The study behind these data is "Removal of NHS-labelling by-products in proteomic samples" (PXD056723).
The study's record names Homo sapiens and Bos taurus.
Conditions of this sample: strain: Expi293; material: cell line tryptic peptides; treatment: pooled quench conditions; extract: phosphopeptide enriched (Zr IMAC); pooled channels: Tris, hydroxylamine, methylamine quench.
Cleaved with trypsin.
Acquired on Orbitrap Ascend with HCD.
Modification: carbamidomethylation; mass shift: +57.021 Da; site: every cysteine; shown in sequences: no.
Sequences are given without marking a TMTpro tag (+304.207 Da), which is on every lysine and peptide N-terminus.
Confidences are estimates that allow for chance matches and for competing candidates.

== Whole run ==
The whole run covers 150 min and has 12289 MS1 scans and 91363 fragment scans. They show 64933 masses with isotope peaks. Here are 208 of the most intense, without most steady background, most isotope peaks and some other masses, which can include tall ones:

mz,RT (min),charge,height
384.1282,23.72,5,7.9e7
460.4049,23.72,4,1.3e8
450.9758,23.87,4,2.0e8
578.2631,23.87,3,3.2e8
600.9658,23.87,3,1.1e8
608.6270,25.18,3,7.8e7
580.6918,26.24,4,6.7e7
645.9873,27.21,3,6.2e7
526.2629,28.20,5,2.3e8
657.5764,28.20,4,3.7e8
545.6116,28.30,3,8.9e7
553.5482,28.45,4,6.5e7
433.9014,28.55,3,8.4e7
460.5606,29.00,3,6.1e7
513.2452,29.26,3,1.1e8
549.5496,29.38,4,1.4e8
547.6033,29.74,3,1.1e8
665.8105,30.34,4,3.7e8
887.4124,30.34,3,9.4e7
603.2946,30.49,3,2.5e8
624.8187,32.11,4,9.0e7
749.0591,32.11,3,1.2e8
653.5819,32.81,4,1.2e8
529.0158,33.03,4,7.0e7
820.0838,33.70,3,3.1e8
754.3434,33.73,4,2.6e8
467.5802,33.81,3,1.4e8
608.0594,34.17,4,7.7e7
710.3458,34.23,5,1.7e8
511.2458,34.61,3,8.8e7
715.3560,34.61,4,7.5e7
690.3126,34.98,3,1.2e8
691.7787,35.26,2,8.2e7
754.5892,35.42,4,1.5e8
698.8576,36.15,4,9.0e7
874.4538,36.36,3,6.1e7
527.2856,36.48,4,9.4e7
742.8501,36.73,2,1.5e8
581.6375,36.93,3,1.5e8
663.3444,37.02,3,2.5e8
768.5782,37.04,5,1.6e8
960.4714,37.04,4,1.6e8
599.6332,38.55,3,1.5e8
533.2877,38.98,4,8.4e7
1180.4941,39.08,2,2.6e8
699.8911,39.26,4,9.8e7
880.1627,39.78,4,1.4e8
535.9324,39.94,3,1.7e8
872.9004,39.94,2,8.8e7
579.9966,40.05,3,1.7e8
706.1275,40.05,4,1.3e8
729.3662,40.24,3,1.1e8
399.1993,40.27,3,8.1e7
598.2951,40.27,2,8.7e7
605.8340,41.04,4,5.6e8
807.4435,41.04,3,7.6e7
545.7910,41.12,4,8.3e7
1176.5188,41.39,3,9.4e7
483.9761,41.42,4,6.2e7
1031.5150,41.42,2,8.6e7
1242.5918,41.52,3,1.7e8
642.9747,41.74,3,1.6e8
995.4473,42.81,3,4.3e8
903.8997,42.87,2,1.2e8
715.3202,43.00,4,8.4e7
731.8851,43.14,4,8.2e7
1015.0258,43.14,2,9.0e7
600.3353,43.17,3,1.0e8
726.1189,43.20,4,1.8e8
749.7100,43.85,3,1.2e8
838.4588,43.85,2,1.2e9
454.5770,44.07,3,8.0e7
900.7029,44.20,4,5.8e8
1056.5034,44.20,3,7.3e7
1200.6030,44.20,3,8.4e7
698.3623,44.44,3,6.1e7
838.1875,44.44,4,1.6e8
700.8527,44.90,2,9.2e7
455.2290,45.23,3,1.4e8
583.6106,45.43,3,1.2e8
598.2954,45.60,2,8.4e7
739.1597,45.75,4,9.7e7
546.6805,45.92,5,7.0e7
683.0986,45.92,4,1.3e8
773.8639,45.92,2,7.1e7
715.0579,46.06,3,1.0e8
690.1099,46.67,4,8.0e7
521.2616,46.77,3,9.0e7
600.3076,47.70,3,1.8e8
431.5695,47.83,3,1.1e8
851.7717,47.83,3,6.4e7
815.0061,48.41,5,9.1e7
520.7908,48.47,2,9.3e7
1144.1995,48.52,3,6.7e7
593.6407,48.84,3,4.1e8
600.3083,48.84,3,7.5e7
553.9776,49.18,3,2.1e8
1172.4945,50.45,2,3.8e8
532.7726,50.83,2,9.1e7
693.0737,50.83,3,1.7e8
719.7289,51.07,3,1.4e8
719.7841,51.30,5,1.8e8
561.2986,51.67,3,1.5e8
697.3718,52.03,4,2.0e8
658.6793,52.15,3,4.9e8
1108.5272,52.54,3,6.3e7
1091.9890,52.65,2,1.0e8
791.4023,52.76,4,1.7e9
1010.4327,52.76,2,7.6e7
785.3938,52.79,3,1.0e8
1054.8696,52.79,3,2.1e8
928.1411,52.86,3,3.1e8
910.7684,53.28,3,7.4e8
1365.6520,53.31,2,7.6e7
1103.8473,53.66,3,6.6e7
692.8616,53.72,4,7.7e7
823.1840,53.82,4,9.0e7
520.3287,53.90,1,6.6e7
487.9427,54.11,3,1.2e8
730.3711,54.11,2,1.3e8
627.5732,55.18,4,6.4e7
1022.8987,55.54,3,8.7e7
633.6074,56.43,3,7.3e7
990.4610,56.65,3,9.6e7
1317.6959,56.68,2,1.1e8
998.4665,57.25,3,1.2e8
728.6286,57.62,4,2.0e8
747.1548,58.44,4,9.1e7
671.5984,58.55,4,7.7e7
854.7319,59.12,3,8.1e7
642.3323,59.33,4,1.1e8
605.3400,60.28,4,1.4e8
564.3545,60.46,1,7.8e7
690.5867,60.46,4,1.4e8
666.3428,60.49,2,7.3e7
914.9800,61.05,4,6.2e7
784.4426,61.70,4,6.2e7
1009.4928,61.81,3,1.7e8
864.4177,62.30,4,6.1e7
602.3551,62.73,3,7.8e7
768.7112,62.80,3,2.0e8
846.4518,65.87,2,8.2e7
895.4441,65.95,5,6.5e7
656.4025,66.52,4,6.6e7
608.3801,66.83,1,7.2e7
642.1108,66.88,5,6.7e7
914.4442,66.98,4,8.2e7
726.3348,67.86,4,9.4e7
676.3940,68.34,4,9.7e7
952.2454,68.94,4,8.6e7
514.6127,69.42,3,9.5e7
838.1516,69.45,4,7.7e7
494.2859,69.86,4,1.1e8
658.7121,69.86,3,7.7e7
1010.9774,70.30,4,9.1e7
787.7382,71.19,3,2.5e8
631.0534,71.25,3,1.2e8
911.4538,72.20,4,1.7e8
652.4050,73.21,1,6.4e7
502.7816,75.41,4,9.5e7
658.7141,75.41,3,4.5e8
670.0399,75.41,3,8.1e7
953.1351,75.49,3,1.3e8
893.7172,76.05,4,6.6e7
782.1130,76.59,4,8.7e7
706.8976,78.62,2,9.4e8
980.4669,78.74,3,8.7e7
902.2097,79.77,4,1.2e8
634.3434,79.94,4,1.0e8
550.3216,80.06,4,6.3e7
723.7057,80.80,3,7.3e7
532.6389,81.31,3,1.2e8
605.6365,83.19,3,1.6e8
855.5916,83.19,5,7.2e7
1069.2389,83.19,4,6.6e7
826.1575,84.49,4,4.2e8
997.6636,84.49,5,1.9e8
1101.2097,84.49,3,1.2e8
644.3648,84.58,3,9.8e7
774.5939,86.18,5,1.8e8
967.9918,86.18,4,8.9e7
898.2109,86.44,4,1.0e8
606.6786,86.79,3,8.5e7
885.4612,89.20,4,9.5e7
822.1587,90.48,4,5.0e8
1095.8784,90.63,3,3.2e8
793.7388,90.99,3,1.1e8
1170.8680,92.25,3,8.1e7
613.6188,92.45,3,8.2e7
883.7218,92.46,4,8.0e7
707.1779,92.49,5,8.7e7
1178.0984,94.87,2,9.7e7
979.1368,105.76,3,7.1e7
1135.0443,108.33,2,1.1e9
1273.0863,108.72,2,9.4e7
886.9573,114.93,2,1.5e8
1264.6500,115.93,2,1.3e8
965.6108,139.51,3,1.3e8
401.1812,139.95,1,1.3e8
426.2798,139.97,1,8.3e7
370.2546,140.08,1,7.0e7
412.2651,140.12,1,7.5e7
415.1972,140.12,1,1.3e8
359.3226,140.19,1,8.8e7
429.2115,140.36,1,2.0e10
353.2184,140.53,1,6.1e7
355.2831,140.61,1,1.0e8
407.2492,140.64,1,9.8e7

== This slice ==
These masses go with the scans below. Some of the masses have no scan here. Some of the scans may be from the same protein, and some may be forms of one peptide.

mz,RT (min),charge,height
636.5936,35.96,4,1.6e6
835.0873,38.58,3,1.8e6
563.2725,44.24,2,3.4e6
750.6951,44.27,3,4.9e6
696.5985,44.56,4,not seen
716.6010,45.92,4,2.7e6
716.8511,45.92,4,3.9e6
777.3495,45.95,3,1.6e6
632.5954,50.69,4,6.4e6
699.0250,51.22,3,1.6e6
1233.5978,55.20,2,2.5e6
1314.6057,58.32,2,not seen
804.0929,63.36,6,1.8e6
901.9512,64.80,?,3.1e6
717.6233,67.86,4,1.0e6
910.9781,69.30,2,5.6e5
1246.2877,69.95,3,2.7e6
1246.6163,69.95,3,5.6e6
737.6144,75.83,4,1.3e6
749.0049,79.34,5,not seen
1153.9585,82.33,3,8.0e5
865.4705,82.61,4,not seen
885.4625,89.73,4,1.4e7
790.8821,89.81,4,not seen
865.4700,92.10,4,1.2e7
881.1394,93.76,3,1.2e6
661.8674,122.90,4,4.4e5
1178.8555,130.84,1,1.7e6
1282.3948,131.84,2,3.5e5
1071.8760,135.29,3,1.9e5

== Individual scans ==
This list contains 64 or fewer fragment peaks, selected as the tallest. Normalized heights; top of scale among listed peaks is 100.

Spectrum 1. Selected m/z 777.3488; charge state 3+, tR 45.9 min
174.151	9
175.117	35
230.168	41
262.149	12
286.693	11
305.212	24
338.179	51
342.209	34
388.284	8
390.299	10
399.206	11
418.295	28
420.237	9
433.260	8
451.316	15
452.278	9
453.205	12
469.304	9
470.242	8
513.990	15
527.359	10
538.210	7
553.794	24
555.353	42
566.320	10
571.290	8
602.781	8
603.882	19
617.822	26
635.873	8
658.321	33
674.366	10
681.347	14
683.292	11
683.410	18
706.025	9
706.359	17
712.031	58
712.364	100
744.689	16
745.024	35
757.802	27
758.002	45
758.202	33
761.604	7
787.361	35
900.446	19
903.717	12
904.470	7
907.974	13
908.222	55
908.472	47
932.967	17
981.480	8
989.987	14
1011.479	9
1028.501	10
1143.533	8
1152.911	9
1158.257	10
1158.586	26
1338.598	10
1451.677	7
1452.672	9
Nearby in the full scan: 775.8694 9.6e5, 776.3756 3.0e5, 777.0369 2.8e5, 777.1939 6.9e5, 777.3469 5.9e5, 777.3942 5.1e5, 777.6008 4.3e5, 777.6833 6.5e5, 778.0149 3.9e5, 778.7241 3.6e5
Match: LHQLS(ph)GS(ph)DQLESTAHSR
Confidence: 65%
Competing matches: LHQIS(ph)GS(ph)DQLESTAHSR [30%]
The sequence fits with Ile and with Leu.
Source protein: C-Jun-amino-terminal kinase-interacting protein 4 (SPAG9, O60271)
Peaks accounted for under the best match: 175.117 y1, 262.149 y2, 305.212 intact tag, 342.209 b3 2+, 390.299 a1, 399.206 y3, 418.295 b1, 433.260 b5-H3PO4 2+, 470.242 y4, 527.359 a2, 555.353 b2, 571.290 y5, 602.781 b8-H3PO4 2+, 658.321 y6, 683.410 b3, 744.689 prec-H3PO4 3+, 745.024 prec-H3PO4 3+ isotope, 787.361 y7, 900.446 y8, 1011.479 y9-NH3, 1028.501 y9, 1143.533 y10

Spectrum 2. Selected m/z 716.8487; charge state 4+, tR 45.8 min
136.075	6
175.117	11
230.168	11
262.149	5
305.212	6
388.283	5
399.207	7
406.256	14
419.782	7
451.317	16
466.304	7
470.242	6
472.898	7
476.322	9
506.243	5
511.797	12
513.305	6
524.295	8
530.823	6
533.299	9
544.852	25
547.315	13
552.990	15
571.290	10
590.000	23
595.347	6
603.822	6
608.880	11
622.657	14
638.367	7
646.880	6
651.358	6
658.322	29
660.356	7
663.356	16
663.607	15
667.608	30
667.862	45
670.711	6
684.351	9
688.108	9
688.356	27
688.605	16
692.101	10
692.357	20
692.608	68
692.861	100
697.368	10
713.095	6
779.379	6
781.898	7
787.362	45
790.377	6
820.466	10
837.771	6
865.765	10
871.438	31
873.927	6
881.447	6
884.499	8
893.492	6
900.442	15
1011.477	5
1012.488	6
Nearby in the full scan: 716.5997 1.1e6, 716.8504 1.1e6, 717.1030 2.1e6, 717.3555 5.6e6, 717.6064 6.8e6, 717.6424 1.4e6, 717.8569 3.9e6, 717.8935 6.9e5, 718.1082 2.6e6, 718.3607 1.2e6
Match: TKLHQLS(ph)GS(ph)DQLESTAHSR selected as M+1
Confidence: 65%
Competing matches: TKLHQIS(ph)GS(ph)DQLESTAHSR selected as M+1 [30%]
The sequence fits with Ile and with Leu.
Source protein: C-Jun-amino-terminal kinase-interacting protein 4 (SPAG9, O60271)
Peaks accounted for under the best match: 175.117 y1, 262.149 y2, 305.212 intact tag, 399.207 y3, 406.256 b1, 419.782 b2 2+, 470.242 y4, 476.322 b3 2+, 506.243 y9-NH3 2+, 544.852 b4 2+, 571.290 y5, 608.880 b5 2+, 658.322 y6, 692.101 prec-H3PO4 4+, 692.357 prec-H3PO4 4+ isotope, 787.362 y7, 900.442 y8, 1011.477 y9-NH3, 1012.488 y9-NH3 isotope

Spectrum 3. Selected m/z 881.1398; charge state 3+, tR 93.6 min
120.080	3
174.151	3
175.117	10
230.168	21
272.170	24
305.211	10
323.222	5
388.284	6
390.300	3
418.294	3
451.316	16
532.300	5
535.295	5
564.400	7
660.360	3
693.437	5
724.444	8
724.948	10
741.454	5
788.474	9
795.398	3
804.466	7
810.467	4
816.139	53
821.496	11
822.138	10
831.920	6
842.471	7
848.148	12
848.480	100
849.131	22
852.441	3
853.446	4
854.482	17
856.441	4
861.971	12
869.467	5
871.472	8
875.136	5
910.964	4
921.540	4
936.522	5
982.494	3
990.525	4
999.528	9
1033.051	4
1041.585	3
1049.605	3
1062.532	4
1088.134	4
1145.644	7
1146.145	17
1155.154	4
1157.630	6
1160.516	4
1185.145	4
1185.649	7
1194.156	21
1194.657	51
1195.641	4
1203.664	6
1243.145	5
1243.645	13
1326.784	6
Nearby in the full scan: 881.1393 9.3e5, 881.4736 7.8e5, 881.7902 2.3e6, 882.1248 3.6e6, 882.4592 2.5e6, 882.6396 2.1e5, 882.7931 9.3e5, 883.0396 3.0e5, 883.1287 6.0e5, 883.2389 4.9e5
Match: SAS(ph)QSSLDKLDQELK
Confidence: 35%
Competing matches: S(ph)ASQSSLDKLDQELK [35%]; SASQS(ph)SLDKLDQELK [20%]; SASQSS(ph)LDKLDQELK [10%]
Too few site-determining ions to place the modification firmly.
Source protein: C-Jun-amino-terminal kinase-interacting protein 4 (SPAG9, O60271)
Peaks accounted for under the best match: 305.211 intact tag, 451.316 y1, 532.300 b3-H3PO4, 564.400 y2, 660.360 b4-H3PO4, 693.437 y3, 741.454 y7 2+, 804.466 y4-NH3, 821.496 y4, 848.480 prec-H3PO4 3+, 853.446 b10 2+, 861.971 b11-H3PO4 2+, 875.136 prec-H2O 3+, 910.964 b11 2+, 936.522 y5, 990.525 b13-H3PO4 2+, 1049.605 y6, 1062.532 b8-H3PO4, 1160.516 b8

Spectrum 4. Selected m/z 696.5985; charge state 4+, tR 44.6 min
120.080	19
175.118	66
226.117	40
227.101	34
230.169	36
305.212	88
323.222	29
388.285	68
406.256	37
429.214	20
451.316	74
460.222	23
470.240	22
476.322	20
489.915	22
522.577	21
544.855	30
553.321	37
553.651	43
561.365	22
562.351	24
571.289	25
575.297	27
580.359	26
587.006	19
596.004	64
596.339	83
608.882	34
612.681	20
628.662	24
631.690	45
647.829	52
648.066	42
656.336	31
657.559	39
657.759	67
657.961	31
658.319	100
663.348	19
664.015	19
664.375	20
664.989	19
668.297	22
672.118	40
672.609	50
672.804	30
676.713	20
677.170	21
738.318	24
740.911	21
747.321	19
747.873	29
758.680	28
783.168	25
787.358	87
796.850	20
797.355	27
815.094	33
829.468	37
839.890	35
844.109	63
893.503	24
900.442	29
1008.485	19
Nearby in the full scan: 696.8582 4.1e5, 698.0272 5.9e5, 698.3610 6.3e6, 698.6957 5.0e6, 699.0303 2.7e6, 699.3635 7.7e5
Match: TKLHQLSGS(ph)DQLESTAHSR
Confidence: 35%
Competing matches: TKLHQLS(ph)GSDQLESTAHSR [35%]; TKLHQIS(ph)GSDQLESTAHSR [15%]
Source protein: C-Jun-amino-terminal kinase-interacting protein 4 (SPAG9, O60271)
Peaks accounted for under the best match: 175.118 y1, 305.212 intact tag, 406.256 b1, 470.240 y4, 476.322 b3 2+, 544.855 b4 2+, 571.289 y5, 608.882 b5 2+, 628.662 b11 3+, 658.319 y6, 672.118 prec-H3PO4 4+, 787.358 y7, 829.468 b10-H3PO4 2+, 893.503 b11-H3PO4 2+, 900.442 y8

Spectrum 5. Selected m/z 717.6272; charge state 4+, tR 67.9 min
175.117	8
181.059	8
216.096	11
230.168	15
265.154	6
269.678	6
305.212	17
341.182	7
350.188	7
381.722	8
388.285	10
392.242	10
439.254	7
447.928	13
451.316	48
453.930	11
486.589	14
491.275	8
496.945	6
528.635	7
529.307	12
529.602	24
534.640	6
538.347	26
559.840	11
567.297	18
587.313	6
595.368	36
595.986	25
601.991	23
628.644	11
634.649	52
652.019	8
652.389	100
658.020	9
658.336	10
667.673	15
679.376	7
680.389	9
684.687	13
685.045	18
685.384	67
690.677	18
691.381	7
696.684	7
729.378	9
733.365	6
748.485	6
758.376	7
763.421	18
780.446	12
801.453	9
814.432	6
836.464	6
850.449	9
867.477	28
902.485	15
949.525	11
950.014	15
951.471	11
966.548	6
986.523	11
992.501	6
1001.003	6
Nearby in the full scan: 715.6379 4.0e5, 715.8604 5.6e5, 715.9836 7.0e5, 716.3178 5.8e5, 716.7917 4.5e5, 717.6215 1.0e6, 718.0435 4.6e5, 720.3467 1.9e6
Match: SHTS(ph)LKDELSDVSQGGSK
Confidence: 50%
Competing matches: SHT(ph)SLKDELSDVSQGGSK [50%]
Too few site-determining ions to place the modification firmly.
Source protein: a variant or close relative of C-Jun-amino-terminal kinase-interacting protein 4 (SPAG9, O60271)
Peaks accounted for under the best match: 216.096 int(SQ), 265.154 b2 2+, 269.678 y2 2+, 305.212 intact tag, 350.188 b4-H3PO4 2+, 381.722 y5-H2O 2+, 392.242 b1, 451.316 y1, 486.589 b7 3+, 529.602 b8 3+, 538.347 y2, 567.297 b9 3+, 595.368 y3, 634.649 b11 3+, 652.389 y4, 667.673 b12 3+, 680.389 b7-H3PO4 2+, 696.684 b13 3+, 729.378 b7 2+, 758.376 b15 3+, 763.421 y5-NH3, 780.446 y5, 801.453 b9-H3PO4 2+, 814.432 int(TS(ph)LK), 850.449 b9 2+, 867.477 y6, 902.485 b11-H3PO4 2+, 949.525 y7-NH3, 951.471 b11 2+, 966.548 y7, 1001.003 b12 2+

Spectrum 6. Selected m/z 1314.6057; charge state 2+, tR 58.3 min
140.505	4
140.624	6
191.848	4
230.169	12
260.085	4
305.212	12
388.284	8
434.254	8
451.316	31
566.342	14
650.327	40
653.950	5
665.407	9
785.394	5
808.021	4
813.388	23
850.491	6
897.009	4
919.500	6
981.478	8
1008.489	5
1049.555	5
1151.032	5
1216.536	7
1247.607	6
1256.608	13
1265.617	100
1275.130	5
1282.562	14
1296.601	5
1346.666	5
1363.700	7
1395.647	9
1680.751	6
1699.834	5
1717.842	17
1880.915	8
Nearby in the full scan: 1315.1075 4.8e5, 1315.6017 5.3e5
Match: ETDYPAGEDLSES(ph)GQVDK
Confidence: 90%
Competing matches: ETDYPAGEDLS(ph)ESGQVDK [10%]
Too few site-determining ions to place the modification firmly.
Source protein: C-Jun-amino-terminal kinase-interacting protein 4 (SPAG9, O60271)
Peaks accounted for under the best match: 305.212 intact tag, 434.254 b1, 451.316 y1, 566.342 y2, 650.327 b3, 665.407 y3, 785.394 a4, 813.388 b4, 850.491 y5, 981.478 b6, 1216.536 y8-NH3, 1265.617 prec-H3PO4 2+, 1282.562 b9, 1363.700 y10-H3PO4, 1395.647 b10, 1680.751 b13-H3PO4, 1717.842 y14-H3PO4, 1880.915 y15-H3PO4

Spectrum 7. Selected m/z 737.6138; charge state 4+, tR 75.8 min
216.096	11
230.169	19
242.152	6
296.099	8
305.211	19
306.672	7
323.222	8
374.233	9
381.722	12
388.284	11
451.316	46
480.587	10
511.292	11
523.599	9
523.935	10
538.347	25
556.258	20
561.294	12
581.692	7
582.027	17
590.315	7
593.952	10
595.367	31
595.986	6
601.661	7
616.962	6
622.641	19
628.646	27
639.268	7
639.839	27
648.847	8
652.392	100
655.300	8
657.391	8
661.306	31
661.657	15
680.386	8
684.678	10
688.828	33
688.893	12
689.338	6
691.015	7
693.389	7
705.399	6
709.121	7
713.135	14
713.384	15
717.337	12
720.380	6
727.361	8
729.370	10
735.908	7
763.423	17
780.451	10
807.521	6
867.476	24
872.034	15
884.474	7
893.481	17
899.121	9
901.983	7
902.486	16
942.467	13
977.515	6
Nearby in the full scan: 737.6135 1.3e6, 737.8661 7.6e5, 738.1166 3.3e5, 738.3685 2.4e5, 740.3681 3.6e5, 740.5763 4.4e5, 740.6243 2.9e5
Match: S(ph)HTSLKDELS(ph)DVSQGGSK
Confidence: 60%
Competing matches: S(ph)HTS(ph)LKDELSDVSQGGSK [30%]
Too few site-determining ions to place the modification firmly.
Source protein: a variant or close relative of C-Jun-amino-terminal kinase-interacting protein 4 (SPAG9, O60271)
Peaks accounted for under the best match: 305.211 intact tag, 306.672 b3-H3PO4 2+, 381.722 y5-H2O 2+, 451.316 y1, 511.292 b2-H3PO4, 538.347 y2, 595.367 y3, 652.392 y4, 661.306 b11 3+, 680.386 b7-H3PO4 2+, 720.380 b7-H2O 2+, 729.370 b7 2+, 763.423 y5-NH3, 780.451 y5, 867.476 y6, 942.467 b11-H3PO4 2+

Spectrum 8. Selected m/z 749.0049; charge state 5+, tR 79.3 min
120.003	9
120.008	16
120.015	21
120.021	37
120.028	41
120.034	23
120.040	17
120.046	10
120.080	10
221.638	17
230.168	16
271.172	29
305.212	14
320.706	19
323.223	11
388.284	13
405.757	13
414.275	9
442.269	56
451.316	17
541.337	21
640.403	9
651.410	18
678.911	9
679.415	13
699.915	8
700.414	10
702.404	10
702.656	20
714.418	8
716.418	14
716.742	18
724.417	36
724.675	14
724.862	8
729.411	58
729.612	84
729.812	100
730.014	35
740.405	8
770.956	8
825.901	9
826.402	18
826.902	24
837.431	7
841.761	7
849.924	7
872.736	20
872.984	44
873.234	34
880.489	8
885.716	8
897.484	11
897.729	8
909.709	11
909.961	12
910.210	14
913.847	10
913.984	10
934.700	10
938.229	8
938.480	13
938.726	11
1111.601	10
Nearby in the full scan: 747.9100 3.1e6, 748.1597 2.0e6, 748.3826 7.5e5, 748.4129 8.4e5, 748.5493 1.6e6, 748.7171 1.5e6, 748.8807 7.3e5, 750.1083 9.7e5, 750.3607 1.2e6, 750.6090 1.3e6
Match: none found

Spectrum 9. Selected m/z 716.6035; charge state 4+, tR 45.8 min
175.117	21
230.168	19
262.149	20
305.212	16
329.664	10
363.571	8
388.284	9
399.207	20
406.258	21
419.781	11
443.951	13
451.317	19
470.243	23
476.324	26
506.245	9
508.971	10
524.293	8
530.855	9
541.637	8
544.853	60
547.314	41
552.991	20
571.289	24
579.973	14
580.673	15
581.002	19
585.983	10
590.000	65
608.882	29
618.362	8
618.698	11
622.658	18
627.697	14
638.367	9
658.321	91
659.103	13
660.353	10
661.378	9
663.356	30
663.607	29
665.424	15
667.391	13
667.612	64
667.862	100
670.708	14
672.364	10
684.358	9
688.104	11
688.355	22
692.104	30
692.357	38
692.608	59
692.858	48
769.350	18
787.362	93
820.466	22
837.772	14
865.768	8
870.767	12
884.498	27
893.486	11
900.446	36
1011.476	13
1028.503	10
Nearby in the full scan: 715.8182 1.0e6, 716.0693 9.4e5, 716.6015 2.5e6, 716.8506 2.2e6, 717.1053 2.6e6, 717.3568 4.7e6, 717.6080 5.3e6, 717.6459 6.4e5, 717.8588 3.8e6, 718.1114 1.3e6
Match: TKLHQLS(ph)GS(ph)DQLESTAHSR
Confidence: 65%
Competing matches: TKLHQIS(ph)GS(ph)DQLESTAHSR [30%]
The sequence fits with Ile and with Leu.
Source protein: C-Jun-amino-terminal kinase-interacting protein 4 (SPAG9, O60271)
Peaks accounted for under the best match: 175.117 y1, 262.149 y2, 305.212 intact tag, 329.664 y6 2+, 363.571 b4 3+, 399.207 y3, 406.258 b1, 419.781 b2 2+, 443.951 b6 3+, 470.243 y4, 476.324 b3 2+, 506.245 y9-NH3 2+, 544.853 b4 2+, 571.289 y5, 608.882 b5 2+, 658.321 y6, 665.424 b6 2+, 692.104 prec-H3PO4 4+, 692.357 prec-H3PO4 4+ isotope, 692.608 prec-H3PO4 4+ 2nd isotope, 692.858 prec-H3PO4 4+ 3rd isotope, 769.350 y7-H2O, 787.362 y7, 900.446 y8, 1011.476 y9-NH3, 1028.503 y9

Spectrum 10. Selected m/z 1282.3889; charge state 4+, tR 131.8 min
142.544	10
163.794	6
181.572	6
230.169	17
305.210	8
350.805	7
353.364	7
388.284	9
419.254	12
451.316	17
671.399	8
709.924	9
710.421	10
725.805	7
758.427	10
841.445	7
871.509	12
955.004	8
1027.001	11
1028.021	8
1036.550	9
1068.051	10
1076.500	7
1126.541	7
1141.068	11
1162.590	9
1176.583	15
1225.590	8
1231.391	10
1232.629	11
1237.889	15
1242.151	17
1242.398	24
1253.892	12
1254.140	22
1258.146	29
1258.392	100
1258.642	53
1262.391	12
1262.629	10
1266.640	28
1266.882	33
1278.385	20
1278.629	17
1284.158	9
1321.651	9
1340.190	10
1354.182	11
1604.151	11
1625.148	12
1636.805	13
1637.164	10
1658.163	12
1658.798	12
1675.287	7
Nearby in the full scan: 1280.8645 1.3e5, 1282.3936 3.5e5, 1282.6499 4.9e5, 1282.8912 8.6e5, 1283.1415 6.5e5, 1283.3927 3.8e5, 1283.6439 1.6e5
Match: NVS(ph)TGSAENEEKSEVQAIIESTPELDM(ox)DKDLSGYK
Confidence: 40%
Competing matches: NVSTGS(ph)AENEEKSEVQAIIESTPELDM(ox)DKDLSGYK [25%]; NVST(ph)GSAENEEKSEVQAIIESTPELDM(ox)DKDLSGYK [15%]; NVSTGSAENEEKS(ph)EVQAIIESTPELDM(ox)DKDLSGYK [5%]
Too few site-determining ions to place the modification firmly.
Source protein: C-Jun-amino-terminal kinase-interacting protein 4 (SPAG9, O60271)
Peaks accounted for under the best match: 305.210 intact tag, 419.254 b1, 451.316 y1, 671.399 y3, 709.924 y7 2+, 710.421 y7 2+ isotope, 758.427 y4, 871.509 y5, 955.004 y11 2+, 1027.001 b14-H3PO4 2+, 1068.051 y13 2+, 1232.629 b18-H3PO4 2+

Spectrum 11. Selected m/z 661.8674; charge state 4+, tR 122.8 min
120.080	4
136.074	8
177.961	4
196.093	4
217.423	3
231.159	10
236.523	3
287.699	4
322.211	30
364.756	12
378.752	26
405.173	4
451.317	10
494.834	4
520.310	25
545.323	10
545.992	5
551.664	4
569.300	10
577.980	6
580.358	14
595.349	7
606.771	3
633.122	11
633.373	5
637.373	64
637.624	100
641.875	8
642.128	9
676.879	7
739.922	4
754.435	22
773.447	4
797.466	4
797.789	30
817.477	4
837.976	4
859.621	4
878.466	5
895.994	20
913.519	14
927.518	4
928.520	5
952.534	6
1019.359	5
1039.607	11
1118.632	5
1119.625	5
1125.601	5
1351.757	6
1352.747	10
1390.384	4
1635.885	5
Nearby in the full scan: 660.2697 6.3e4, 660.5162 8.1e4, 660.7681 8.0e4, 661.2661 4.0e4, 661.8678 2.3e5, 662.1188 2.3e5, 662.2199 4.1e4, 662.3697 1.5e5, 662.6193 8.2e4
Match: RLS(ph)LPADIRIPDGYLEK
Confidence: 99%
Source protein: Cyclin-dependent kinase 17 (CDK17, Q00537)
Peaks accounted for: 136.074 imm Y, 231.159 b1 2+, 287.699 b2 2+, 322.211 b3-H3PO4 2+, 378.752 b4-H3PO4 2+, 451.317 y1, 520.310 b7-H3PO4 2+, 569.300 b7 2+, 577.980 b12 3+, 580.358 y2, 637.373 prec-H3PO4 4+, 637.624 prec-H3PO4 4+ isotope, 754.435 y10 2+, 817.477 b12-H3PO4 2+, 895.994 y13 2+, 913.519 y5, 927.518 b14-H3PO4 2+, 952.534 y14 2+, 1039.607 b7-H3PO4, 1125.601 y7

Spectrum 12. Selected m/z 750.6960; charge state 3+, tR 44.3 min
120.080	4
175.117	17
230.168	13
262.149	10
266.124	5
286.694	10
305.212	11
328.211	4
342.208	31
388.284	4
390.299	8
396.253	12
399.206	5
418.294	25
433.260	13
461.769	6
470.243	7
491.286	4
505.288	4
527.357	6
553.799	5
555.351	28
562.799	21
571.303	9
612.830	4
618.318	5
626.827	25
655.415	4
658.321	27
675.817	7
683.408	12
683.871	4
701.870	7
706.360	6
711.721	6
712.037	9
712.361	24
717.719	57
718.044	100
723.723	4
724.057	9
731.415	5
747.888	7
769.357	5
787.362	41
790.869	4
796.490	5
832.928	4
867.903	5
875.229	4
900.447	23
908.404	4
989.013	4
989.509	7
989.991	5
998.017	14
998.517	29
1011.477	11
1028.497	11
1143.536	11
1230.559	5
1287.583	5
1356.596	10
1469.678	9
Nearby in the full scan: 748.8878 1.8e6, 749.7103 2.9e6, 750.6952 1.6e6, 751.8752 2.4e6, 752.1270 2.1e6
Match: LHQLS(ph)GSDQLESTAHSR
Confidence: 65%
Competing matches: LHQIS(ph)GSDQLESTAHSR [30%]
The sequence fits with Ile and with Leu.
Source protein: C-Jun-amino-terminal kinase-interacting protein 4 (SPAG9, O60271)
Peaks accounted for under the best match: 175.117 y1, 262.149 y2, 266.124 int(HQ), 305.212 intact tag, 342.208 b3 2+, 390.299 a1, 399.206 y3, 418.294 b1, 433.260 b5-H3PO4 2+, 461.769 b6-H3PO4 2+, 470.243 y4, 505.288 b7-H3PO4 2+, 527.357 a2, 555.351 b2, 562.799 b8-H3PO4 2+, 626.827 b9-H3PO4 2+, 655.415 a3, 658.321 y6, 675.817 b9 2+, 683.408 b3, 747.888 b11-H3PO4 2+, 769.357 y7-H2O, 787.362 y7, 796.490 b4, 867.903 y16-H3PO4 2+, 900.447 y8, 1011.477 y9-NH3, 1028.497 y9, 1143.536 y10, 1230.559 y11, 1287.583 y12, 1356.596 y13-H3PO4, 1469.678 y14-H3PO4

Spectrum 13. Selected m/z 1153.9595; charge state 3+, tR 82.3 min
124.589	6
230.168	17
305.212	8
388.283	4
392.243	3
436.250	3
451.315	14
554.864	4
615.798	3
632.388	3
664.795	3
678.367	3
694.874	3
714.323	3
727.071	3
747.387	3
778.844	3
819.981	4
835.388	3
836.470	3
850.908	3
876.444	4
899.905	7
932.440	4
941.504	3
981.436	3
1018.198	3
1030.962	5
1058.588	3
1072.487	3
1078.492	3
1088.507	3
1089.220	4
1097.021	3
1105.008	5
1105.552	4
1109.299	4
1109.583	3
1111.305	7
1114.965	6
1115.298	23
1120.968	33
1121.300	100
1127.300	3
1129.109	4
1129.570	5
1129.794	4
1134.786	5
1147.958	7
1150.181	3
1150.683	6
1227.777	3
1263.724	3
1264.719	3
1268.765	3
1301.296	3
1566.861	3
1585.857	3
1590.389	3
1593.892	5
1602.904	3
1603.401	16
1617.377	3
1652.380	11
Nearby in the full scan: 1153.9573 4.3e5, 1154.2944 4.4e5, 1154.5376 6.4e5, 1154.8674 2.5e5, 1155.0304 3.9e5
Match: SASQS(ph)SLDKLDQELKEQQK selected as M+1
Confidence: 60%
Competing matches: SASQSS(ph)LDKLDQELKEQQK selected as M+1 [30%]
Too few site-determining ions to place the modification firmly.
Source protein: C-Jun-amino-terminal kinase-interacting protein 4 (SPAG9, O60271)
Peaks accounted for under the best match: 305.212 intact tag, 392.243 b1, 451.315 y1, 678.367 b4, 747.387 b5-H3PO4, 819.981 y8 2+, 836.470 y4, 1120.968 prec-H3PO4 3+, 1121.300 prec-H3PO4 3+ isotope, 1150.181 y11 2+, 1150.683 y11 2+ isotope, 1268.765 y5

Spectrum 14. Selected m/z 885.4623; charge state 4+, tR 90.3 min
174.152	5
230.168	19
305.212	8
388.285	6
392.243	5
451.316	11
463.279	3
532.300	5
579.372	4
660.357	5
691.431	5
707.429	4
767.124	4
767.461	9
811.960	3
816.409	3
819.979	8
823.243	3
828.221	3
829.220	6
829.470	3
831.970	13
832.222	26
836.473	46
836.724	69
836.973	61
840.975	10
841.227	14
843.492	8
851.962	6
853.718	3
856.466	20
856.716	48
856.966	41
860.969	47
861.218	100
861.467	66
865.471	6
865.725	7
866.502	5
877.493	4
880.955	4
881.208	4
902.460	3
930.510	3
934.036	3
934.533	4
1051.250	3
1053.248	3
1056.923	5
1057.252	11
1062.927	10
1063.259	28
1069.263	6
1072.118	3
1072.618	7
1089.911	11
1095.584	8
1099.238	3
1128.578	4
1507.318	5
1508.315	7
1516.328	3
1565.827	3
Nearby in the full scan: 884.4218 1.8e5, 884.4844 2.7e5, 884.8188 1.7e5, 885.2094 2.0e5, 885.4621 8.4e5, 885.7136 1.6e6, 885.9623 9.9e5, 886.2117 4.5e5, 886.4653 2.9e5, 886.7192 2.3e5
Match: SAS(ph)QS(ph)SLDKLDQELKEQQK
Confidence: 50%
Competing matches: SAS(ph)QSS(ph)LDKLDQELKEQQK [40%]; SASQS(ph)S(ph)LDKLDQELKEQQK [10%]
Too few site-determining ions to place the modification firmly.
Source protein: C-Jun-amino-terminal kinase-interacting protein 4 (SPAG9, O60271)
Peaks accounted for under the best match: 305.212 intact tag, 392.243 b1, 451.316 y1, 463.279 b2, 532.300 b3-H3PO4, 579.372 y2, 660.357 b4-H3PO4, 691.431 y6 2+, 707.429 y3, 767.124 y11 3+, 767.461 y11 3+ isotope, 819.979 y8 2+, 836.473 y4, 860.969 prec-H3PO4 4+, 861.218 prec-H3PO4 4+ isotope, 861.467 prec-H3PO4 4+ 2nd isotope, 877.493 y9 2+, 880.955 prec-H2O 4+, 881.208 prec-NH3 4+, 934.036 y10 2+, 934.533 y10 2+ isotope

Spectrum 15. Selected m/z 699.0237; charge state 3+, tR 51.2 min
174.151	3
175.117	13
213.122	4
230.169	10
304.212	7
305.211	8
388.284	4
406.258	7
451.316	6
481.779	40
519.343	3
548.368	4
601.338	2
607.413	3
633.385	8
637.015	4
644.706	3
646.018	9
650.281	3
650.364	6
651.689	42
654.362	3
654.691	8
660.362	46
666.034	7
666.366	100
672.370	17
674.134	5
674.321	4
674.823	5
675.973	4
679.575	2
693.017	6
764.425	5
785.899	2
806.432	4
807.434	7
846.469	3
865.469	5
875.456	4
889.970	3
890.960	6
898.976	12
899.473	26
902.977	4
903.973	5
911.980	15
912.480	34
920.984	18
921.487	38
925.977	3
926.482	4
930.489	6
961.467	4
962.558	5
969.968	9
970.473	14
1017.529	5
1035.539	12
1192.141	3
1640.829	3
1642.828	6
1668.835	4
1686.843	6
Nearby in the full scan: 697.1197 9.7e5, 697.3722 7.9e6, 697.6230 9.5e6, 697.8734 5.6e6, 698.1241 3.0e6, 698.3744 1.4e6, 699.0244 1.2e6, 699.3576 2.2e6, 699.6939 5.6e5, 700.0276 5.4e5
Match: TLNMTTS(ph)PEEKR
Confidence: 90%
Competing matches: TLNMTT(ph)SPEEKR [10%]
Too few site-determining ions to place the modification firmly.
Source protein: GMP synthase [glutamine-hydrolyzing] (GMPS, P49915)
Peaks accounted for under the best match: 175.117 y1, 304.212 y2 2+, 305.211 intact tag, 406.258 b1, 481.779 y5 2+, 519.343 b2, 607.413 y2, 633.385 b3, 666.366 prec-H3PO4 3+, 693.017 prec-H2O 3+, 764.425 b4, 865.469 b5, 911.980 b11-H3PO4 2+, 962.558 y5, 1035.539 b7-H3PO4

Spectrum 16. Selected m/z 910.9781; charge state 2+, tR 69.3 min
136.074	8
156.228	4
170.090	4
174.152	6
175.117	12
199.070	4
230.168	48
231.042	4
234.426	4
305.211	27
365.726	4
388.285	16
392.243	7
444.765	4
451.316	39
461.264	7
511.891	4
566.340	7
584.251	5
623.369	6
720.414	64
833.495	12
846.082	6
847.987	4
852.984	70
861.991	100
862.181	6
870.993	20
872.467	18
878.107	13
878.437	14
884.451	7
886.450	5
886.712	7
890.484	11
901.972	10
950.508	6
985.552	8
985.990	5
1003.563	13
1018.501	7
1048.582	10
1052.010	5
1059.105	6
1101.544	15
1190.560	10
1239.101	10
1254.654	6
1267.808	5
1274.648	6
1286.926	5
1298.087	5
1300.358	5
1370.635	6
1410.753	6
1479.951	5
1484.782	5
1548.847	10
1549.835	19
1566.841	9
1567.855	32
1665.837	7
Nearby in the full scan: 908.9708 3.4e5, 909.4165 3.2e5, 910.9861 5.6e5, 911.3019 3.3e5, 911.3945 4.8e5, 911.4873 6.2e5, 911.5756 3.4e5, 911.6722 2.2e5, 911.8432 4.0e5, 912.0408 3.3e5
Match: SS(ph)TLSQLPGDK
Confidence: 75%
Competing matches: SST(ph)LSQLPGDK [20%]
Too few site-determining ions to place the modification firmly.
Source protein: C-Jun-amino-terminal kinase-interacting protein 4 (SPAG9, O60271)
Peaks accounted for under the best match: 305.211 intact tag, 392.243 b1, 451.316 y1, 461.264 b2-H3PO4, 566.340 y2, 623.369 y3, 720.414 y4, 833.495 y5, 861.991 prec-H3PO4 2+, 890.484 b6-H3PO4, 901.972 prec-H2O 2+, 1003.563 b7-H3PO4, 1048.582 y7, 1101.544 b7, 1370.635 b10

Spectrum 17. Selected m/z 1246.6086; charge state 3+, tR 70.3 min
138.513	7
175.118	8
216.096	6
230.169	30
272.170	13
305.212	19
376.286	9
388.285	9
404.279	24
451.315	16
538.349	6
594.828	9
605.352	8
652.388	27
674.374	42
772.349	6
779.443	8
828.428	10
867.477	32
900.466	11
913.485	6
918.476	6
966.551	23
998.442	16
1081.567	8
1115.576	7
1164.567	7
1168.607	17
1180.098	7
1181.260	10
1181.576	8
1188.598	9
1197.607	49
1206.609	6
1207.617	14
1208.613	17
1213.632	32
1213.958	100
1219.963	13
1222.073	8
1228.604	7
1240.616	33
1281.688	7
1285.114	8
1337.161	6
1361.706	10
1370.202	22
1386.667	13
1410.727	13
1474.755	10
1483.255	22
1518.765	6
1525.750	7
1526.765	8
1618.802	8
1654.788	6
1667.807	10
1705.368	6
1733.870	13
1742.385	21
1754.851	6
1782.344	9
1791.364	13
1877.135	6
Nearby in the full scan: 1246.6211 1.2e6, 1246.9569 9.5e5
Match: VSNS(ph)PEPQKAVEQEDELSDVSQGGSK selected as M+1
Confidence: 98%
Source protein: C-Jun-amino-terminal kinase-interacting protein 4 (SPAG9, O60271)
Peaks accounted for: 216.096 int(SQ), 305.212 intact tag, 376.286 a1, 404.279 b1, 451.315 y1, 538.349 y2, 605.352 b3, 652.388 y4, 674.374 b4-H3PO4, 772.349 b4, 779.443 b9-H3PO4 2+, 828.428 b9 2+, 867.477 y6, 900.466 b6-H3PO4, 913.485 b11 2+, 966.551 y7, 998.442 b6, 1081.567 y8, 1168.607 y9, 1213.632 prec-H3PO4 3+, 1213.958 prec-H3PO4 3+ isotope, 1240.616 prec-NH3 3+, 1281.688 y10, 1285.114 b17 2+, 1337.161 b19-H3PO4 2+, 1361.706 y20-NH3 2+, 1370.202 y20 2+, 1410.727 y11, 1474.755 y22-NH3 2+, 1483.255 y22 2+, 1525.750 y12, 1526.765 y12 isotope, 1654.788 y13

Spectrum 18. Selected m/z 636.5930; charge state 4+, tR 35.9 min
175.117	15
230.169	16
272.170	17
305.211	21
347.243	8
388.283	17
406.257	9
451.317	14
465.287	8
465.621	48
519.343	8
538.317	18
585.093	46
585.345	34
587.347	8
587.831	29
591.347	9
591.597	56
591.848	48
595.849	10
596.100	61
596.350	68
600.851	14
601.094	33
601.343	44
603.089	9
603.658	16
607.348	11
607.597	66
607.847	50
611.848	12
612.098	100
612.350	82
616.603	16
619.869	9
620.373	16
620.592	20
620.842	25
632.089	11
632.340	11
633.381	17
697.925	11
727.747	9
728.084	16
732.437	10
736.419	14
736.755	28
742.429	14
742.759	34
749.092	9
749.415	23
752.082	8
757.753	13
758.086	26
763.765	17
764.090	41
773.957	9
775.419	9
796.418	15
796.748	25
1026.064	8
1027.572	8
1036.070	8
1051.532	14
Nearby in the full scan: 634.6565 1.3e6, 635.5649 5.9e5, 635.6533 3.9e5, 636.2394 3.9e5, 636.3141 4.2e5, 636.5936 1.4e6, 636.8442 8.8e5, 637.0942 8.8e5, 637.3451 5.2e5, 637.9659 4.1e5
Against scan 15, this peptide measures about 448.29 Da heavier. Shared peaks include scan 15's b1, b2 and b3.
Match: TLNM(ox)TTS(ph)PEEKRK
Confidence: 90%
Source protein: GMP synthase [glutamine-hydrolyzing] (GMPS, P49915)
Peaks accounted for: 305.211 intact tag, 347.243 y3 3+, 406.257 b1, 451.317 y1, 465.621 y6 3+, 519.343 b2, 612.098 prec-H3PO4 4+, 612.350 prec-H3PO4 4+ isotope, 620.592 prec-CH4SO 4+, 620.842 prec-CH4SO 4+ isotope, 632.089 prec-H2O 4+, 632.340 prec-NH3 4+, 633.381 b3, 697.925 y6 2+, 732.437 y7-H3PO4 2+, 1051.532 b7-H3PO4

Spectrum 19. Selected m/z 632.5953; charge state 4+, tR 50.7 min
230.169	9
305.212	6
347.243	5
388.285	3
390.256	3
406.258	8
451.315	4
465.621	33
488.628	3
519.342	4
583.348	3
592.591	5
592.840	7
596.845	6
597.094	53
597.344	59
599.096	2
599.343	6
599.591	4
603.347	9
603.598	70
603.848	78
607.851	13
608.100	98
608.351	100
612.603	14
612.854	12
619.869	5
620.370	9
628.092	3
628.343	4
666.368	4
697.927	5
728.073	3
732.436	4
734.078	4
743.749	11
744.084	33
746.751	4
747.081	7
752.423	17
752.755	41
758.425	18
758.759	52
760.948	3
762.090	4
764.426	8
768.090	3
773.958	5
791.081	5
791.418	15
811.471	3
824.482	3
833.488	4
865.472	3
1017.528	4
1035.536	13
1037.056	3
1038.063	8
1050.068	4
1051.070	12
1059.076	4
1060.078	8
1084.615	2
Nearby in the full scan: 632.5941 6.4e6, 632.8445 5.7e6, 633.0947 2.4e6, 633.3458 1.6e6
Compared with scan 18, the neutral mass is about 15.99 Da lighter. Shared peaks include scan 18's b1, b2, y1, y3 3+, y6 2+ and y6 3+.
Match: TLNMTTS(ph)PEEKRK
Confidence: 95%
Source protein: GMP synthase [glutamine-hydrolyzing] (GMPS, P49915)
Peaks accounted for: 305.212 intact tag, 347.243 y3 3+, 390.256 y4 3+, 406.258 b1, 451.315 y1, 465.621 y6 3+, 519.342 b2, 608.100 prec-H3PO4 4+, 608.351 prec-H3PO4 4+ isotope, 628.092 prec-H2O 4+, 628.343 prec-NH3 4+, 697.927 y6 2+, 732.436 y7-H3PO4 2+, 764.426 b4, 833.488 y9-H3PO4 2+, 865.472 b5, 1035.536 b7-H3PO4

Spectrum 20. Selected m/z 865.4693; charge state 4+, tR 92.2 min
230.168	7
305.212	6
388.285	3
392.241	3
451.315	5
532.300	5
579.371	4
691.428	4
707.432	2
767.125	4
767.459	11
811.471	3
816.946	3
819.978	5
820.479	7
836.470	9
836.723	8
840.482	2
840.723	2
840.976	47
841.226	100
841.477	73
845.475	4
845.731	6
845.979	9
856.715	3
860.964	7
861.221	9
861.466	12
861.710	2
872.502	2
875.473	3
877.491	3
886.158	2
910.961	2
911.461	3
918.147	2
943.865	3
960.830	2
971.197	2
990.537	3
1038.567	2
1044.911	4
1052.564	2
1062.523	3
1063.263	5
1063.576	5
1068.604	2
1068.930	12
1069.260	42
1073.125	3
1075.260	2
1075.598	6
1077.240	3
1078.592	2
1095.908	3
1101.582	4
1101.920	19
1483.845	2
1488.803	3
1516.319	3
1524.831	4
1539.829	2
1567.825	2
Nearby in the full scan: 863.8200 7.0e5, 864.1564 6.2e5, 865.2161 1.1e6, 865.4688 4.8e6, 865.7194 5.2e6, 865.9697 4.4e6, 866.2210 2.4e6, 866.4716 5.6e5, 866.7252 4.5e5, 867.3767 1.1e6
Match: SAS(ph)QSSLDKLDQELKEQQK
Confidence: 55%
Competing matches: SASQS(ph)SLDKLDQELKEQQK [25%]; SASQSS(ph)LDKLDQELKEQQK [15%]
Too few site-determining ions to place the modification firmly.
Source protein: C-Jun-amino-terminal kinase-interacting protein 4 (SPAG9, O60271)
Peaks accounted for under the best match: 305.212 intact tag, 392.241 b1, 451.315 y1, 532.300 b3-H3PO4, 579.371 y2, 691.428 y6 2+, 707.432 y3, 767.125 y11 3+, 811.471 y8-NH3 2+, 819.978 y8 2+, 820.479 y8 2+ isotope, 836.470 y4, 840.976 prec-H3PO4 4+, 841.226 prec-H3PO4 4+ isotope, 841.477 prec-H3PO4 4+ 2nd isotope, 860.964 prec-H2O 4+, 861.221 prec-H2O 4+ isotope, 861.466 prec-H2O 4+ 2nd isotope, 861.710 prec-H2O 4+ 3rd isotope, 877.491 y9 2+, 910.961 b11 2+, 911.461 b11 2+ isotope, 918.147 b16 3+, 943.865 y16 3+, 960.830 b17 3+, 1062.523 b8-H3PO4

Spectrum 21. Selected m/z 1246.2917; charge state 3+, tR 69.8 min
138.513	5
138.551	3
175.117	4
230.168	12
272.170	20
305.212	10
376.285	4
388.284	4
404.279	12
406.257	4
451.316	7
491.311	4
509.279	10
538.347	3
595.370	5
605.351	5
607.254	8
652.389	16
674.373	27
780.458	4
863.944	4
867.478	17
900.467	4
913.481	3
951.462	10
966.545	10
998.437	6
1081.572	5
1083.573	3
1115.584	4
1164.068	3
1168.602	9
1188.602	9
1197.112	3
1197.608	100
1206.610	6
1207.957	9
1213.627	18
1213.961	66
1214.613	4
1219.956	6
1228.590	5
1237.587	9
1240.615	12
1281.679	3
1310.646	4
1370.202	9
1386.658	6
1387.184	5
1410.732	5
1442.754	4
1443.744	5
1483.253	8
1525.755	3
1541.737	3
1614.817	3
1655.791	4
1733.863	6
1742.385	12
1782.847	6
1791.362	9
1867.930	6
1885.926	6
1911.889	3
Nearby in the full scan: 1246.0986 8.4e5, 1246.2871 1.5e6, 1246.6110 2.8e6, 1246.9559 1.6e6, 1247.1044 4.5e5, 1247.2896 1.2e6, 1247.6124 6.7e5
Match: VSNS(ph)PEPQKAVEQEDELSDVSQGGSK
Confidence: 99%
Source protein: C-Jun-amino-terminal kinase-interacting protein 4 (SPAG9, O60271)
Peaks accounted for: 305.212 intact tag, 376.285 a1, 404.279 b1, 451.316 y1, 491.311 b2, 538.347 y2, 595.370 y3, 605.351 b3, 652.389 y4, 674.373 b4-H3PO4, 863.944 b10 2+, 867.478 y6, 900.467 b6-H3PO4, 913.481 b11 2+, 966.545 y7, 998.437 b6, 1081.572 y8, 1164.068 b15 2+, 1168.602 y9, 1213.627 prec-H3PO4 3+, 1213.961 prec-H3PO4 3+ isotope, 1228.590 b16 2+, 1240.615 prec-NH3 3+, 1281.679 y10, 1370.202 y20 2+, 1410.732 y11, 1483.253 y22 2+, 1525.755 y12, 1782.847 y14, 1911.889 y15

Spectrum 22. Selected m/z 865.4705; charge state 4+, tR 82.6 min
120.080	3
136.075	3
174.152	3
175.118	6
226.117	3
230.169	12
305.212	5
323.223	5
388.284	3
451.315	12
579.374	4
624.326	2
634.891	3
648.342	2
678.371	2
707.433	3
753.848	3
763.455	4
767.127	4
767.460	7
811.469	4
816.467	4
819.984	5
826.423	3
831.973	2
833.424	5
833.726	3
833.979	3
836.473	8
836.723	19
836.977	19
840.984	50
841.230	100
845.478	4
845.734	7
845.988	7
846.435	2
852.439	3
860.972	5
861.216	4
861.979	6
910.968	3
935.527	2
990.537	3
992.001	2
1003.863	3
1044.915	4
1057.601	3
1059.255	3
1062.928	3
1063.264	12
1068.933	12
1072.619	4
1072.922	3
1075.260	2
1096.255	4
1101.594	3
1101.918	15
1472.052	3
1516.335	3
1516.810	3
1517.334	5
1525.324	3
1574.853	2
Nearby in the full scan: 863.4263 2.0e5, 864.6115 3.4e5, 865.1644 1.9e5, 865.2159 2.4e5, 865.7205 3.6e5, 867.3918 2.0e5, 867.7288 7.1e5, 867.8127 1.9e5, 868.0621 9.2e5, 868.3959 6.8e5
Match: SASQSS(ph)LDKLDQELKEQQK
Confidence: 50%
Competing matches: SASQS(ph)SLDKLDQELKEQQK [50%]
Too few site-determining ions to place the modification firmly.
Source protein: C-Jun-amino-terminal kinase-interacting protein 4 (SPAG9, O60271)
Peaks accounted for under the best match: 305.212 intact tag, 451.315 y1, 579.374 y2, 634.891 y5 2+, 678.371 b4, 707.433 y3, 767.127 y11 3+, 767.460 y11 3+ isotope, 811.469 y8-NH3 2+, 819.984 y8 2+, 836.473 y4, 840.984 prec-H3PO4 4+, 841.230 prec-H3PO4 4+ isotope, 860.972 prec-H2O 4+, 861.216 prec-NH3 4+, 861.979 b11-H3PO4 2+, 910.968 b11 2+, 990.537 b13-H3PO4 2+, 1525.324 y18-H2O 2+

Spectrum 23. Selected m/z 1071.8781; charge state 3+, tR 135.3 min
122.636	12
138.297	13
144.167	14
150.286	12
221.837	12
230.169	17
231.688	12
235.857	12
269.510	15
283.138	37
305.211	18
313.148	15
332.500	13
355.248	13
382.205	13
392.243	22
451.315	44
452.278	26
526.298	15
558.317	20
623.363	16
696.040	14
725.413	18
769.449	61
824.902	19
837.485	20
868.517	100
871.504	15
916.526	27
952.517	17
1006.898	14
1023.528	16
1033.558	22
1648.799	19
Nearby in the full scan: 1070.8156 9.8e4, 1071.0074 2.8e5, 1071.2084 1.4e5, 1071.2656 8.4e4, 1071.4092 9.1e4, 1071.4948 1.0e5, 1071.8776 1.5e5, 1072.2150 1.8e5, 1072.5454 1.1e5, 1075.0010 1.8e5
Match: FFVAVPGQVIS(ph)PQSSSSGTDLTGDK selected as M+1
Confidence: 20%
Competing matches: FFVAVPGQVISPQSSSS(ph)GTDLTGDK selected as M+1 [15%]; FFVAVPGQVISPQSSS(ph)SGTDLTGDK selected as M+1 [15%]; FFVAVPGQVISPQSS(ph)SSGTDLTGDK selected as M+1 [15%]
Too few site-determining ions to place the modification firmly.
Source protein: C-Jun-amino-terminal kinase-interacting protein 4 (SPAG9, O60271), if the peptide is right
Peaks accounted for under the best match: 283.138 int(PGQ), 305.211 intact tag, 313.148 int(PQS), 382.205 int(VPGQ), 451.315 y1, 452.278 b1, 623.363 y3, 769.449 b4, 837.485 y5, 868.517 b5, 952.517 y6

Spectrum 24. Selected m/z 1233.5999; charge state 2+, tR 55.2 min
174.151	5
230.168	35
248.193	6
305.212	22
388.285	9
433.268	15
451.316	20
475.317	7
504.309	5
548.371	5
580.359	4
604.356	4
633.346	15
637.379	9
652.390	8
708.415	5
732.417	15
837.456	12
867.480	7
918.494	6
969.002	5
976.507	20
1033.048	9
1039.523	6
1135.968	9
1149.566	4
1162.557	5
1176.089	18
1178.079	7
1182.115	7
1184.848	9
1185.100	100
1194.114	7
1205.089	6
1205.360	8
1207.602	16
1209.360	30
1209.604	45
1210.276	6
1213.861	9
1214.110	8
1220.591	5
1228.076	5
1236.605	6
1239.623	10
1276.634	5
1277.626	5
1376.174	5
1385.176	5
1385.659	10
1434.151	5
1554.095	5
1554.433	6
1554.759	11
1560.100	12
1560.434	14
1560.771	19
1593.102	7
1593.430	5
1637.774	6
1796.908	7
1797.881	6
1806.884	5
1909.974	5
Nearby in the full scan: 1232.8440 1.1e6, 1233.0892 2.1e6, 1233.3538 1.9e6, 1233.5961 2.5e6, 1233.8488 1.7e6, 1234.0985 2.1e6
Relative to scan 21, this peptide measures about 1270.67 Da lighter. Recurring here: that scan's y1, y4 and y6.
Match: AVEQEDELS(ph)DVSQGGSK
Confidence: 90%
Source protein: C-Jun-amino-terminal kinase-interacting protein 4 (SPAG9, O60271)
Peaks accounted for: 305.212 intact tag, 451.316 y1, 475.317 b2, 604.356 b3, 652.390 y4, 732.417 b4, 867.480 y6

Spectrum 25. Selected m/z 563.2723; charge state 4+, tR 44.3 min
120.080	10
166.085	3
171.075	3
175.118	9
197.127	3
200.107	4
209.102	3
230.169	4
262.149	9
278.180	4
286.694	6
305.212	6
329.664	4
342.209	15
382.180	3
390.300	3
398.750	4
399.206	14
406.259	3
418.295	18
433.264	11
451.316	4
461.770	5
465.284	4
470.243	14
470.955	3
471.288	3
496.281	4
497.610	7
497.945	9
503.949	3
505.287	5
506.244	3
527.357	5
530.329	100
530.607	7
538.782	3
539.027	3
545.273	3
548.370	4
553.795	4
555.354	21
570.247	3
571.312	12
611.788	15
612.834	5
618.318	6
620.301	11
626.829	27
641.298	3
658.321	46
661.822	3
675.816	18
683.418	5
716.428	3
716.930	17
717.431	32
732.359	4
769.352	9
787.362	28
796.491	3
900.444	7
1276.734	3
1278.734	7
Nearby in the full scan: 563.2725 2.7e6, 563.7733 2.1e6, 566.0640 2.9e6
Match: LHQLS(ph)GSDQLESTAHSR
Confidence: 65%
Competing matches: LHQIS(ph)GSDQLESTAHSR [30%]
The sequence fits with Ile and with Leu.
Source protein: C-Jun-amino-terminal kinase-interacting protein 4 (SPAG9, O60271)
Peaks accounted for under the best match: 175.118 y1, 200.107 y3 2+, 209.102 int(AH), 262.149 y2, 278.180 b2 2+, 305.212 intact tag, 329.664 y6 2+, 342.209 b3 2+, 382.180 y3-NH3, 390.300 a1, 398.750 b4 2+, 399.206 y3, 418.295 b1, 433.264 b5-H3PO4 2+, 461.770 b6-H3PO4 2+, 470.243 y4, 505.287 b7-H3PO4 2+, 506.244 y9-NH3 2+, 527.357 a2, 538.782 prec-H3PO4 4+, 545.273 b7-H2O 2+, 555.354 b2, 611.788 b8 2+, 626.829 b9-H3PO4 2+, 641.298 y6-NH3, 658.321 y6, 675.816 b9 2+, 732.359 b10 2+, 769.352 y7-H2O, 787.362 y7, 796.491 b4, 900.444 y8

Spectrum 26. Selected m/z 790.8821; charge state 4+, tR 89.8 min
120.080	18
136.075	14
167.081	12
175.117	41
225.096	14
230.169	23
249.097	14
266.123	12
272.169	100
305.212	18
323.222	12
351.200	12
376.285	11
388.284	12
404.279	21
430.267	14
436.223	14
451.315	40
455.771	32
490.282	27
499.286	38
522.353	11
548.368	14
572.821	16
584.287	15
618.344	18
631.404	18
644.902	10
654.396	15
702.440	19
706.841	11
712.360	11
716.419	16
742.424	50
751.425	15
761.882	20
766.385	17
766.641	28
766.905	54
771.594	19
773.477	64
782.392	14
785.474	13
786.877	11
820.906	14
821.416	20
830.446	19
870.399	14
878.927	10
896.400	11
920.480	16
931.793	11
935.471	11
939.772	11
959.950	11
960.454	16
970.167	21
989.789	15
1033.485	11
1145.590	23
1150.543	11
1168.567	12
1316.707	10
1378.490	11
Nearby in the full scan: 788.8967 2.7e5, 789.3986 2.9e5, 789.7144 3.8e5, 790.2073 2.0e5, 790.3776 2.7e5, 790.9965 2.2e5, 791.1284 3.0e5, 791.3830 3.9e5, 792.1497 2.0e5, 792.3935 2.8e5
Match: VINAAHSFYN(deam)GTTTLPISDEDRT(ph)PR
Confidence: 90%
Source protein: GMP synthase [glutamine-hydrolyzing] (GMPS, P49915)
Peaks accounted for: 120.080 imm F, 136.075 imm Y, 175.117 y1, 225.096 int(HS), 272.169 y2, 305.212 intact tag, 376.285 a1, 404.279 b1, 455.771 b6 2+, 490.282 b7-H2O 2+, 499.286 b7 2+, 572.821 b8 2+, 584.287 y10-H3PO4 2+, 631.404 b3, 702.440 b4, 766.385 prec-H3PO4 4+, 766.641 prec-H3PO4 4+ isotope, 773.477 b5, 782.392 b12-NH3 2+, 820.906 y15-H3PO4 2+, 870.399 y7-H3PO4, 959.950 y17-H3PO4 2+, 960.454 y17-H3PO4 2+ isotope, 1033.485 y18-H3PO4 2+

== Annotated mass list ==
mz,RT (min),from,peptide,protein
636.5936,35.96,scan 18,TLNM(ox)TTS(ph)PEEKRK,GMPS
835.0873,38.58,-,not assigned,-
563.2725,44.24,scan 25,LHQLS(ph)GSDQLESTAHSR (I or L uncertain),SPAG9
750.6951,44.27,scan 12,LHQLS(ph)GSDQLESTAHSR (I or L uncertain),SPAG9
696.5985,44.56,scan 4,TKLHQLSGS(ph)DQLESTAHSR (site uncertain),SPAG9
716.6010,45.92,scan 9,TKLHQLS(ph)GS(ph)DQLESTAHSR (I or L uncertain),SPAG9
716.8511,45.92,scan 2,TKLHQLS(ph)GS(ph)DQLESTAHSR selected as M+1 (I or L uncertain),SPAG9
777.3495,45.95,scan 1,LHQLS(ph)GS(ph)DQLESTAHSR (I or L uncertain),SPAG9
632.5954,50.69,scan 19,TLNMTTS(ph)PEEKRK,GMPS
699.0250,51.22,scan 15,TLNMTTS(ph)PEEKR (site uncertain),GMPS
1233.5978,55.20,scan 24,AVEQEDELS(ph)DVSQGGSK,SPAG9
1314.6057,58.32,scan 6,ETDYPAGEDLSES(ph)GQVDK (site uncertain),SPAG9
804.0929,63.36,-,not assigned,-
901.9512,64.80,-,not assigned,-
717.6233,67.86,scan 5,SHTS(ph)LKDELSDVSQGGSK (site uncertain),a variant or close relative of SPAG9
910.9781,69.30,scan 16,SS(ph)TLSQLPGDK (site uncertain),SPAG9
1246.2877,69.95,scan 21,VSNS(ph)PEPQKAVEQEDELSDVSQGGSK,SPAG9
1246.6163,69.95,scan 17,VSNS(ph)PEPQKAVEQEDELSDVSQGGSK selected as M+1,SPAG9
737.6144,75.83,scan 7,S(ph)HTSLKDELS(ph)DVSQGGSK (site uncertain),a variant or close relative of SPAG9
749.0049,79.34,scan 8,not assigned,-
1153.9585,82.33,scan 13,SASQS(ph)SLDKLDQELKEQQK selected as M+1 (site uncertain),SPAG9
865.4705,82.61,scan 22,SASQSS(ph)LDKLDQELKEQQK (site uncertain),SPAG9
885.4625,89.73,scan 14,SAS(ph)QS(ph)SLDKLDQELKEQQK (site uncertain),SPAG9
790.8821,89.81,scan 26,VINAAHSFYN(deam)GTTTLPISDEDRT(ph)PR,GMPS
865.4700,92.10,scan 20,SAS(ph)QSSLDKLDQELKEQQK (site uncertain),SPAG9
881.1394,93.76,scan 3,SAS(ph)QSSLDKLDQELK (site uncertain),SPAG9
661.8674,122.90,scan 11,RLS(ph)LPADIRIPDGYLEK,CDK17
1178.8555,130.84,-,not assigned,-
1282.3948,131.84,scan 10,NVS(ph)TGSAENEEKSEVQAIIESTPELDM(ox)DKDLSGYK (site uncertain),SPAG9
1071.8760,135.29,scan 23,FFVAVPGQVIS(ph)PQSSSSGTDLTGDK selected as M+1 (only a guess),"SPAG9, if the peptide is right"

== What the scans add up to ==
- Scans 1, 2, 3, 4, 5, 6, 7, 9, 10, 12, 13, 14, 16, 17, 20, 21, 22, 24 and 25: 10 peptides of C-Jun-amino-terminal kinase-interacting protein 4 (SPAG9, O60271) or of its close relatives. Scan 23 may belong here too.
- Scans 15, 18, 19 and 26: 3 peptides of GMP synthase [glutamine-hydrolyzing] (GMPS, P49915). These scans cover residues 296-320 and 326-338 of its 693 residues.